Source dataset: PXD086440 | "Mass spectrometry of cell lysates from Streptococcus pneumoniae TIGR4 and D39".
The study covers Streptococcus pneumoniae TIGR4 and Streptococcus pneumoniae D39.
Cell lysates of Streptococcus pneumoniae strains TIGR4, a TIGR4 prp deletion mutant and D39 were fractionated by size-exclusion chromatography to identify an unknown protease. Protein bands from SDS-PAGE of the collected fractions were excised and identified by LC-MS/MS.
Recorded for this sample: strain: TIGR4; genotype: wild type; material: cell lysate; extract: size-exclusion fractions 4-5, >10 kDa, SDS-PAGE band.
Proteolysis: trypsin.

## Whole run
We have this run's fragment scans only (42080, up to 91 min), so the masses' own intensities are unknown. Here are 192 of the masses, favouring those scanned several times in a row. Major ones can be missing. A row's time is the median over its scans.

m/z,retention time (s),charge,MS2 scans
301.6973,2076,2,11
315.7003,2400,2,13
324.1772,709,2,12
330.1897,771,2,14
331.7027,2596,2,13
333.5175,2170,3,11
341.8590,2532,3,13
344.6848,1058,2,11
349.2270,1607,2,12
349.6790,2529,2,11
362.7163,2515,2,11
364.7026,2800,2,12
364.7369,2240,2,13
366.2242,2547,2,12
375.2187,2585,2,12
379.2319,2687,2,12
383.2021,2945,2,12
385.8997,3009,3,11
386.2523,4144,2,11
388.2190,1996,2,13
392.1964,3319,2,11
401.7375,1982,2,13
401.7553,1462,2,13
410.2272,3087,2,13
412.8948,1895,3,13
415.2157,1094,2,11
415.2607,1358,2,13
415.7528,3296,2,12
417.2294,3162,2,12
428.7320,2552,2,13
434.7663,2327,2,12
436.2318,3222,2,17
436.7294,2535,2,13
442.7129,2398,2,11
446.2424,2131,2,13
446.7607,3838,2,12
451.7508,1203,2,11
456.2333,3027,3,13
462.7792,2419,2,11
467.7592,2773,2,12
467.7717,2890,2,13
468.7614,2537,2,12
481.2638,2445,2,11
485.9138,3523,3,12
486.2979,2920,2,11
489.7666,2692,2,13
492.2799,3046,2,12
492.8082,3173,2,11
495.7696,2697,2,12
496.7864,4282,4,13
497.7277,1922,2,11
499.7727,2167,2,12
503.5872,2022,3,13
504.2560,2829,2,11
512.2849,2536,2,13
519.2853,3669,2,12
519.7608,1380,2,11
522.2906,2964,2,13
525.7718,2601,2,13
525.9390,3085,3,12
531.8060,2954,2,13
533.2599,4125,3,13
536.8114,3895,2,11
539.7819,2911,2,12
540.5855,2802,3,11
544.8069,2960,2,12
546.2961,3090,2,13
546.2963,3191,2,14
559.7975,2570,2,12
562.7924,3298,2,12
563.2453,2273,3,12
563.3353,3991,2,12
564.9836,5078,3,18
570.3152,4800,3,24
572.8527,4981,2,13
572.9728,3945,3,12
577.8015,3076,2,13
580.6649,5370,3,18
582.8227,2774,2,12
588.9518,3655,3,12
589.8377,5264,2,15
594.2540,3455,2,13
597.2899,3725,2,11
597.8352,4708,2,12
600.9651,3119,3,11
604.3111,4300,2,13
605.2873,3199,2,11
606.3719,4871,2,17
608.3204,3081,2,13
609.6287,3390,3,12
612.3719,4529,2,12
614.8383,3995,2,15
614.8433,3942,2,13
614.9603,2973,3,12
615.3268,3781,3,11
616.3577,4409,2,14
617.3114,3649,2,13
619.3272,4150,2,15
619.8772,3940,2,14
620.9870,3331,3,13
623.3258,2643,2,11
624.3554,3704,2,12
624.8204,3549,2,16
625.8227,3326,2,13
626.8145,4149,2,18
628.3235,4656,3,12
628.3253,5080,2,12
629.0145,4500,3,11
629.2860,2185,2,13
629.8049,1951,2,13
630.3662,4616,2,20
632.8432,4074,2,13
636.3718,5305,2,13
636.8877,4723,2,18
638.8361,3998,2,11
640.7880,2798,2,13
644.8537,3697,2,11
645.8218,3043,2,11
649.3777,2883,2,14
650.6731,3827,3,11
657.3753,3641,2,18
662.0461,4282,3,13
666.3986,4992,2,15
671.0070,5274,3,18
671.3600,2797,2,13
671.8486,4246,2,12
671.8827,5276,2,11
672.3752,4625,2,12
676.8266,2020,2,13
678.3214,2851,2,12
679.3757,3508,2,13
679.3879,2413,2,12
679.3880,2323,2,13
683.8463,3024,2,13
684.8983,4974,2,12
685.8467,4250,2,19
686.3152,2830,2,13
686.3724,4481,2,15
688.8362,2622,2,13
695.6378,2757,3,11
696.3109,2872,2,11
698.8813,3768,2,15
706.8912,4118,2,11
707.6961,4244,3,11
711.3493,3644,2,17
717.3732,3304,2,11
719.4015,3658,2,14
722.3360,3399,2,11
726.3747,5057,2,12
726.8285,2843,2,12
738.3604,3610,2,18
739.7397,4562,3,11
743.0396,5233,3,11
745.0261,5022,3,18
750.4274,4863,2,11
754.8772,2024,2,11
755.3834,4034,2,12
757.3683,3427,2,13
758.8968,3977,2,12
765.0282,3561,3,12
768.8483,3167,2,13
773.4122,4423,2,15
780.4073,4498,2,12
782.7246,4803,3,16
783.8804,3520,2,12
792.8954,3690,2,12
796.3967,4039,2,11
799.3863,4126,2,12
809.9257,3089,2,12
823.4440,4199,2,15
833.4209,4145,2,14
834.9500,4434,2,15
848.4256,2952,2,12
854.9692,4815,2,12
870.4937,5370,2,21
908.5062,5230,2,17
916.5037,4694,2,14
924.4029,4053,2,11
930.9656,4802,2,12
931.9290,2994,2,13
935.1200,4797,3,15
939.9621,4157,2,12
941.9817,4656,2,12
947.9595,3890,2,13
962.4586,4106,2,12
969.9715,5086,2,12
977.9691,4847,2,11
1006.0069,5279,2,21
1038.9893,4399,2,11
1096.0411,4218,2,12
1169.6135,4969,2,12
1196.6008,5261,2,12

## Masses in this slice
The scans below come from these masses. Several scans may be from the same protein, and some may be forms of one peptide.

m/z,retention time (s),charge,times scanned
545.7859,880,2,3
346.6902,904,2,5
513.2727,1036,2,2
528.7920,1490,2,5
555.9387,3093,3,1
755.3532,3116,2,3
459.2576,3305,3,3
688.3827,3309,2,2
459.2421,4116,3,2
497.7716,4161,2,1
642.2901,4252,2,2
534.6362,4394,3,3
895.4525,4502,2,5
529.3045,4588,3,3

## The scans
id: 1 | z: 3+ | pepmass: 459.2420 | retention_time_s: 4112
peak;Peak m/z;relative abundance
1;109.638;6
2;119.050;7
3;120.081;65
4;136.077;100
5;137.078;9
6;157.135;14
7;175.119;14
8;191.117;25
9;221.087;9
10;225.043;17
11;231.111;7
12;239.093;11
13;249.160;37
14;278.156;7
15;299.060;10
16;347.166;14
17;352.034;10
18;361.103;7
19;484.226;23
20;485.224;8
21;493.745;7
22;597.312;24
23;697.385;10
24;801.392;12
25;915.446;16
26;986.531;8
Fragment matches: {"F immonium": 120.081, "Y immonium": 136.077, "y1": 175.119, "a2": 249.160, "y3": 347.166, "y4": 484.226, "y9^2": 493.745, "y5": 597.312, "y8": 915.446}
Suggested sequence: YLLANGFLHGDR
How sure: 99%
Alternative assignments: none
Source protein: Dihydroxy-acid dehydratase (ilvD, Q04I44)

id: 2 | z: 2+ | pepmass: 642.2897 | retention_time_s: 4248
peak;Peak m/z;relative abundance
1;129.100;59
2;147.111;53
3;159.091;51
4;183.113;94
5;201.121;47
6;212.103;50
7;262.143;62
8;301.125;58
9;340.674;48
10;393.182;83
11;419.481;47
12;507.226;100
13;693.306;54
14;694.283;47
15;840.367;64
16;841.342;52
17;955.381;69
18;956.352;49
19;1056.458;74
Fragment matches: {"y1": 147.111, "W immonium": 159.091, "y2": 262.143, "y3": 393.182, "y4": 507.226, "y5": 693.306, "y6": 840.367, "y7": 955.381, "y8": 1056.458}
Suggested sequence: GAVTDFWNMDK
How sure: 99%
Alternative assignments: none
Source protein: Dihydroxy-acid dehydratase (ilvD, Q04I44)

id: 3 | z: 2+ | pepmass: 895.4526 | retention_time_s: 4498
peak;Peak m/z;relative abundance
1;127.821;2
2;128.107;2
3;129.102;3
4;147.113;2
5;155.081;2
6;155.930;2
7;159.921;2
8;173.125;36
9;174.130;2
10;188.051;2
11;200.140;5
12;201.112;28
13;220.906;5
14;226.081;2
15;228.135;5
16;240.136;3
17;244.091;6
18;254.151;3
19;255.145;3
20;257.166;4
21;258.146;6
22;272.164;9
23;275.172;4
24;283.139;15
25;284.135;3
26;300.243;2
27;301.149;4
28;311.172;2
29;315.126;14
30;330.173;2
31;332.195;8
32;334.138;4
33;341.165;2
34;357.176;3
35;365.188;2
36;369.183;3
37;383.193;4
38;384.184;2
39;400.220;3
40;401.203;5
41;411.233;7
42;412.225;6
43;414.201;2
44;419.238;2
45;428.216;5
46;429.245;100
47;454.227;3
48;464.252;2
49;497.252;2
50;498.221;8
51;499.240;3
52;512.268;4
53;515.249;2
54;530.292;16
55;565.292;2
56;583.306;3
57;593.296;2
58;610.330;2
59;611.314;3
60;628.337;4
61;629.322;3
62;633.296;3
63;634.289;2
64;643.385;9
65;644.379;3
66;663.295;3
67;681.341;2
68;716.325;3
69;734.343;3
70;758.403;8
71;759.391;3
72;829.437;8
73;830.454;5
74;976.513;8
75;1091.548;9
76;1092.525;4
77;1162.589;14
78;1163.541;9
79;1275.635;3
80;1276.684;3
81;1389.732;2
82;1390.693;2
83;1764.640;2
Fragment matches: {"y1-18": 129.102, "y1": 147.113, "int(PG)": 155.081, "int(NL-28)": 200.140, "int(NL)": 228.135, "b3-18": 254.151, "y2-17": 258.146, "b3": 272.164, "y2": 275.172, "int(PGQ)": 283.139, "y3": 332.195, "int(ADF)": 334.138, "int(ENL)": 357.176, "b4-18": 383.193, "b4": 401.203, "y4-18": 411.233, "y4-17": 412.225, "int(VAEN)": 414.201, "int(AENL)": 428.216, "y4": 429.245, "b5-17": 498.221, "b5": 515.249, "y5": 530.292, "b6-18": 610.330, "b6-17": 611.314, "b6": 628.337, "y12-18^2": 629.322, "y6": 643.385, "y7": 758.403, "y8": 829.437, "y9": 976.513, "y10": 1091.548, "y11": 1162.589, "y12": 1275.635}
Suggested sequence: TVAENLADFADLTPGQK
How sure: 99%
Alternative assignments: none
Source protein: Dihydroxy-acid dehydratase (ilvD, Q04I44)

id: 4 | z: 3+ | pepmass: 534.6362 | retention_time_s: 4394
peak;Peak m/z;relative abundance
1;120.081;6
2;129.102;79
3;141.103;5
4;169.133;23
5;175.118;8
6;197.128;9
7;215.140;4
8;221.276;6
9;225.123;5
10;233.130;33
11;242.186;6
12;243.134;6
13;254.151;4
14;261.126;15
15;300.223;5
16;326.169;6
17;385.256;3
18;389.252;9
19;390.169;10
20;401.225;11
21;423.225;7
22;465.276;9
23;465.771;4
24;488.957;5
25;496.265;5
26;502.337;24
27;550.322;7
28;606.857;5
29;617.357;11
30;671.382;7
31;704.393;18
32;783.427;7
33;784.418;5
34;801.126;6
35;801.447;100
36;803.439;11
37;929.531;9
Fragment matches: {"y1": 175.118, "b2-64": 197.128, "int(LT)": 215.140, "int(LE-18)": 225.123, "a2": 233.130, "int(LK)": 242.186, "int(LE)": 243.134, "b2": 261.126, "b3-64": 326.169, "y3": 389.252, "b3": 390.169, "b7^2": 401.225, "y8^2": 465.276, "y4": 502.337, "y10^2": 550.322, "y11^2": 606.857, "y5": 617.357, "y12^2": 671.382, "y6": 704.393, "y7-18": 783.427, "b7-17": 784.418, "b7": 801.447, "y8": 929.531}
Suggested sequence: M[Oxidation]LELGLKPSDILTR
How sure: 99%
Alternative assignments: none
Source protein: Dihydroxy-acid dehydratase (ilvD, Q04I44)

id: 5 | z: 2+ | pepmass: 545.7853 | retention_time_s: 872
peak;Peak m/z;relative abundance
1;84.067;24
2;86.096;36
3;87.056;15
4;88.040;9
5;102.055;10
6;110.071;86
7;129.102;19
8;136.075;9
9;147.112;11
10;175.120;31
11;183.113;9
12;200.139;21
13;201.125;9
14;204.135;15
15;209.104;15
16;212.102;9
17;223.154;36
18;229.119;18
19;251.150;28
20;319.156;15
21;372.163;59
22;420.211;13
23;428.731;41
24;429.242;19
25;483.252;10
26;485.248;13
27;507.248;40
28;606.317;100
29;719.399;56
Fragment matches: {"L/I immonium": 86.096, "H immonium": 110.071, "Y immonium": 136.075, "y1": 175.120, "int(AH)": 209.104, "int(HI-28)": 223.154, "int(HI)": 251.150, "b3": 372.163, "y8^2": 428.731, "b4": 485.248, "y5": 507.248, "y6": 606.317, "y7": 719.399}
Suggested sequence: YAHIVSSASR
How sure: 99%
Alternative assignments: none
Source protein: Dihydroxy-acid dehydratase (ilvD, Q04I44)

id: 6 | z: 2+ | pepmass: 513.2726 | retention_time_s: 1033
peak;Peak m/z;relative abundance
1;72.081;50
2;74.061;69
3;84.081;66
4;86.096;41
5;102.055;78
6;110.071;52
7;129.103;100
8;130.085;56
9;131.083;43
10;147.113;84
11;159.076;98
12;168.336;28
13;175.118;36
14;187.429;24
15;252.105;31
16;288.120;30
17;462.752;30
Fragment matches: {"V immonium": 72.081, "a1": 74.061, "K-17 immonium": 84.081, "L/I immonium": 86.096, "E immonium": 102.055, "H immonium": 110.071, "y1-18": 129.103, "y1-17": 130.085, "a2": 131.083, "y1": 147.113, "b2": 159.076, "b3": 288.120, "y8^2": 462.752}
Suggested sequence: TGELNHQVK
How sure: 98%
Alternative assignments: none
Source protein: IS630-Spn1, transposase Orf1 (SAMEA2814128_01534, A0A4J2CYR9)

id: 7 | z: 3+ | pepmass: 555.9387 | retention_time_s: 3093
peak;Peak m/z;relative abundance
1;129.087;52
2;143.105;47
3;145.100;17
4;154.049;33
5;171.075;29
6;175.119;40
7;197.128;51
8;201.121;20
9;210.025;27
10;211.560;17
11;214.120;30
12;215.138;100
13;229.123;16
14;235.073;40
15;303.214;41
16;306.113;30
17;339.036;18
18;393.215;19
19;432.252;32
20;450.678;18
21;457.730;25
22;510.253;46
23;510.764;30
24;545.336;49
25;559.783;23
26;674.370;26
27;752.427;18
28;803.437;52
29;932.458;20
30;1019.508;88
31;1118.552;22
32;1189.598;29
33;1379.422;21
Fragment matches: {"y1": 175.119, "int(IS)": 201.121, "a2": 215.138, "int(SM[Oxidation])": 235.073, "y2": 303.214, "y6-18^2": 393.215, "y3": 432.252, "y7-18^2": 457.730, "y8^2": 510.253, "y4": 545.336, "y9^2": 559.783, "y5": 674.370, "y6": 803.437, "y7": 932.458, "y8": 1019.508, "y9": 1118.552, "y10": 1189.598}
Suggested sequence: EISM[Oxidation]AVSEEELEKR
How sure: 99%
Alternative assignments: none
Source protein: Dihydroxy-acid dehydratase (ilvD, Q04I44)

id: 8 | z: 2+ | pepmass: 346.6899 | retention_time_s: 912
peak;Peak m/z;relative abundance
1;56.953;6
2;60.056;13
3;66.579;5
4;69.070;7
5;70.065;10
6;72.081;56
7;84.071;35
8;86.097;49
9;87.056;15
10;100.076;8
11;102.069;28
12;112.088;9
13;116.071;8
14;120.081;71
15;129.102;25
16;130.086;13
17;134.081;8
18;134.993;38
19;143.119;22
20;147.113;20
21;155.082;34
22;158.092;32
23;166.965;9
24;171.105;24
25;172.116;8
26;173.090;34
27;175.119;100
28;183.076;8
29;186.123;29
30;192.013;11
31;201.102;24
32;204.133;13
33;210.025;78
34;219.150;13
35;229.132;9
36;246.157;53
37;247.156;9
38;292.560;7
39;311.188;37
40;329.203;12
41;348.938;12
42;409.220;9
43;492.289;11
Fragment matches: no ion series assigned
Suggested sequence: unassigned

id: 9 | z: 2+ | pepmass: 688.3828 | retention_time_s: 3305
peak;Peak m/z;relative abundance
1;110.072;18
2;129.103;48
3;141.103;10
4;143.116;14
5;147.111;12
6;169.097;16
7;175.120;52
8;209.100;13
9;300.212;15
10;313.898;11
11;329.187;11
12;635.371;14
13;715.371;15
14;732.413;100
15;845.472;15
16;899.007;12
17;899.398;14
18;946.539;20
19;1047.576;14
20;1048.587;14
Fragment matches: {"y1": 175.120, "b3": 329.187, "y6-17": 715.371, "y6": 732.413, "y7": 845.472, "y8": 946.539, "y9": 1047.576, "y9 13C": 1048.587}
Suggested sequence: KAETTLPPLYSR
How sure: 90%
Alternative assignments: none
Source protein: Dihydroxy-acid dehydratase (ilvD, Q04I44)

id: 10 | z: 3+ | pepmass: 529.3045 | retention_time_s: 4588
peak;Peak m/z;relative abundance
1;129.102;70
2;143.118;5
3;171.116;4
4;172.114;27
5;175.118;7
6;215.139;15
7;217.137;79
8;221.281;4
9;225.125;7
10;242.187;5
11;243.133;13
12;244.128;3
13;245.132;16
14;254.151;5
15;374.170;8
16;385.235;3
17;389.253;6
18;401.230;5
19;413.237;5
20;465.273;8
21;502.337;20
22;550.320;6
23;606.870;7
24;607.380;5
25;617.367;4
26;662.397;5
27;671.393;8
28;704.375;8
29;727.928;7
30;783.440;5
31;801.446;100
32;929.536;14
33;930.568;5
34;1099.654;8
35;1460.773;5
Compared with scan 4, this peptide measures about 16.00 Da lighter. Recurring here: that scan's y3, y4, y5, y8, y8^2, y10^2, y11^2 and y12^2. Moved by the same mass: scan 4's b2 to 245.132, b3 to 374.170.
Fragment matches: {"y1": 175.118, "int(LT)": 215.139, "a2": 217.137, "int(LE-18)": 225.125, "int(LK)": 242.187, "int(LE)": 243.133, "b2": 245.132, "b3": 374.170, "y3": 389.253, "y7^2": 401.230, "int(LELG)": 413.237, "y8^2": 465.273, "y4": 502.337, "y10^2": 550.320, "y11^2": 606.870, "y5": 617.367, "y12-18^2": 662.397, "y12^2": 671.393, "y13^2": 727.928, "y7-18": 783.440, "y7": 801.446, "y8": 929.536, "y10": 1099.654}
Suggested sequence: MLELGLKPSDILTR
How sure: 99%
Alternative assignments: none
Source protein: Dihydroxy-acid dehydratase (ilvD, Q04I44)

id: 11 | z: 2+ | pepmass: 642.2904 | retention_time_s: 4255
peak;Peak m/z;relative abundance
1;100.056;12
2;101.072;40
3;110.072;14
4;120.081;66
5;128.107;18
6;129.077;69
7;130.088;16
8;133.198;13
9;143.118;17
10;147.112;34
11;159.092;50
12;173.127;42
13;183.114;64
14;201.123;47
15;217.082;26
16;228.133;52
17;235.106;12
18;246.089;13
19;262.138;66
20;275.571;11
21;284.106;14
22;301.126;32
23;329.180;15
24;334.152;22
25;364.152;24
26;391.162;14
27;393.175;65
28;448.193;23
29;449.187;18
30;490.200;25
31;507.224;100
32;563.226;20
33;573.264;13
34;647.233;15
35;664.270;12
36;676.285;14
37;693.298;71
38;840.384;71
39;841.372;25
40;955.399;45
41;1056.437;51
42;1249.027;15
Same precursor as scan 2 and at about the same time. Shared peaks include that scan's y1, y2, y3, y4, y5, y7 and y8.
Fragment matches: {"a2": 101.072, "F immonium": 120.081, "y1-17": 130.088, "y1": 147.112, "W immonium": 159.092, "int(VT-28)": 173.127, "int(VT-18)": 183.114, "int(VT)": 201.123, "int(TD)": 217.082, "b3": 228.133, "int(NM)": 246.089, "y2": 262.138, "int(WN)": 301.126, "b4": 329.180, "int(FW)": 334.152, "int(TDF)": 364.152, "y3": 393.175, "int(FWN)": 448.193, "y4-17": 490.200, "y4": 507.224, "int(DFWN)": 563.226, "b6-18": 573.264, "y5-17": 676.285, "y5": 693.298, "y7": 955.399, "y8": 1056.437}
Suggested sequence: GAVTDFWNMDK
How sure: 99%
Alternative assignments: none
Source protein: Dihydroxy-acid dehydratase (ilvD, Q04I44)

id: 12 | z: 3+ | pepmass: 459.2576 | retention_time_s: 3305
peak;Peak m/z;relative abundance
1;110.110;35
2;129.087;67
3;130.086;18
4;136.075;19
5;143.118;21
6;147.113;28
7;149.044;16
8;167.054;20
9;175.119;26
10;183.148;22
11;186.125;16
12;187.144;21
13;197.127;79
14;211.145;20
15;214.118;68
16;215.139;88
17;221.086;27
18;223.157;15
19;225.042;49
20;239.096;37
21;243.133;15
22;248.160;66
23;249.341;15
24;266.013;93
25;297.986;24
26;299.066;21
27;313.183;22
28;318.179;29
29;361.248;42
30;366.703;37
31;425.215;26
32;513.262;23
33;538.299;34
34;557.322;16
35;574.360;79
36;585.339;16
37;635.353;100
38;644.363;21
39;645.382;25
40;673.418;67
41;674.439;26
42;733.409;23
Fragment matches: {"Y immonium": 136.075, "y1": 175.119, "y5^2": 318.179, "y6^2": 366.703, "y3": 425.215, "b5-18": 513.262, "y4": 538.299, "y5": 635.353, "b6": 644.363}
Suggested sequence: KAETTLPPLYSR
How sure: 90%
Alternative assignments: none
Source protein: Dihydroxy-acid dehydratase (ilvD, Q04I44)

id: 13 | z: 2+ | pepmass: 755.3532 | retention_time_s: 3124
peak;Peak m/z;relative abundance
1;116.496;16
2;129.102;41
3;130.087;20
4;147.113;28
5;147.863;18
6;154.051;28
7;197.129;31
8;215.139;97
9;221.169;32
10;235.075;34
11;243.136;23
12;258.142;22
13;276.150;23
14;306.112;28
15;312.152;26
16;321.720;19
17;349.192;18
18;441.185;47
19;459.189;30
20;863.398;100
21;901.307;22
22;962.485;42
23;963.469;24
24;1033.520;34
Fragment matches: {"y1-17": 130.087, "y1": 147.113, "a2": 215.139, "b2": 243.136, "y2-18": 258.142, "b3-18": 312.152, "b4-18": 459.189, "b8": 863.398, "y8": 962.485, "y9": 1033.520}
Suggested sequence: EISM[Oxidation]AVSEEELEK
How sure: 90%
Alternative assignments: none
Source protein: Dihydroxy-acid dehydratase (ilvD, Q04I44)

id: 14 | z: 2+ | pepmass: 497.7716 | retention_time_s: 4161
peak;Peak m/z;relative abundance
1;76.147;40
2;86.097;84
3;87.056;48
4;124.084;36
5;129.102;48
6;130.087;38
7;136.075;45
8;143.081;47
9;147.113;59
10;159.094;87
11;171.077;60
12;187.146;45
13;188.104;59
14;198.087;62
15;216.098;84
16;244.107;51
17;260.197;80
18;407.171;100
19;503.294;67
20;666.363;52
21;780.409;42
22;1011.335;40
Fragment matches: {"L/I immonium": 86.097, "a1": 87.056, "y1-18": 129.102, "y1-17": 130.087, "Y immonium": 136.075, "y1": 147.113, "W immonium": 159.094, "a2": 188.104, "b2-18": 198.087, "b2": 216.098, "int(GW)": 244.107, "y2": 260.197, "int(YGW)": 407.171, "y4": 503.294, "y5": 666.363}
Suggested sequence: NTIYGWLK
How sure: 99%
Alternative assignments: none
Source protein: IS630-Spn1, transposase Orf1 (SAMEA2814128_01534, A0A4J2CYR9)

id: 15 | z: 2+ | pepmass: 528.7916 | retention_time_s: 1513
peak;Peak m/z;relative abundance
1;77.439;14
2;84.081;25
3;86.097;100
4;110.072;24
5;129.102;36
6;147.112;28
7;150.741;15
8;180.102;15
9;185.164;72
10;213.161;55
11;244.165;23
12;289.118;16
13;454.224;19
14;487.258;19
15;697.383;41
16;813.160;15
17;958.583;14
Fragment matches: {"K-17 immonium": 84.081, "L/I immonium": 86.097, "y1-18": 129.102, "y1": 147.112, "a2": 185.164, "b2": 213.161, "y2": 244.165, "y4": 487.258, "y6": 697.383}
Suggested sequence: VIM[Oxidation]PLENPK
How sure: 99%
Alternative assignments: none
Source protein: Dihydroxy-acid dehydratase (ilvD, Q04I44)

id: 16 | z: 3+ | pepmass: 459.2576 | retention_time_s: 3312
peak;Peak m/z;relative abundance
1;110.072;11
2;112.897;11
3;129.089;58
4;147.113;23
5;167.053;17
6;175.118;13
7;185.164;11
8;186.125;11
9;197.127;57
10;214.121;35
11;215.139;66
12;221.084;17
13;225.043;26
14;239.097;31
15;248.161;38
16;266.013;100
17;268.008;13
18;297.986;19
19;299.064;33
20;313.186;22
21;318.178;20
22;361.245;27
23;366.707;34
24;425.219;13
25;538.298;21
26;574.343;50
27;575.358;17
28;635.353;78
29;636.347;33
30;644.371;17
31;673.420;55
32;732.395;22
The same precursor as scan 12 and at about the same time. Shared peaks include scan 12's b6, y1, y3, y4, y5, y5^2 and y6^2.
Fragment matches: {"y1": 175.118, "y5^2": 318.178, "y6^2": 366.707, "y3": 425.219, "y4": 538.298, "y5": 635.353, "b6": 644.371, "y6": 732.395}
Suggested sequence: KAETTLPPLYSR
How sure: 90%
Alternative assignments: none
Source protein: Dihydroxy-acid dehydratase (ilvD, Q04I44)

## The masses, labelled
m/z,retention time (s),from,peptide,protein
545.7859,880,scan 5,YAHIVSSASR,ilvD
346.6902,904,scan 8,unassigned,-
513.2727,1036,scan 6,TGELNHQVK,"IS630-Spn1, transposase Orf1 (A0A4J2CYR9)"
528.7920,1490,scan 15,VIM[Oxidation]PLENPK,ilvD
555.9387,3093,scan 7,EISM[Oxidation]AVSEEELEKR,ilvD
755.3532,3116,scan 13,EISM[Oxidation]AVSEEELEK,ilvD
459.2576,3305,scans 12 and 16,KAETTLPPLYSR,ilvD
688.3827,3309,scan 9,KAETTLPPLYSR,ilvD
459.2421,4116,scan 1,YLLANGFLHGDR,ilvD
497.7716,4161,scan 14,NTIYGWLK,"IS630-Spn1, transposase Orf1 (A0A4J2CYR9)"
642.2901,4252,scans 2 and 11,GAVTDFWNMDK,ilvD
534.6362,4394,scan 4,M[Oxidation]LELGLKPSDILTR,ilvD
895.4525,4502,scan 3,TVAENLADFADLTPGQK,ilvD
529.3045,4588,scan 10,MLELGLKPSDILTR,ilvD

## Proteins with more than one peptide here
- Scans 1, 2, 3, 4, 5, 7, 9, 10, 11, 12, 13, 15 and 16: 9 peptides of Dihydroxy-acid dehydratase (ilvD, Q04I44). These scans cover residues 244-257, 332-343, 350-375, 512-537 and 543-563 of its 567 residues.
- Scans 6 and 14: 2 peptides of IS630-Spn1, transposase Orf1 (SAMEA2814128_01534, A0A4J2CYR9). These scans cover residues 36-43 and 48-56 of its 119 residues.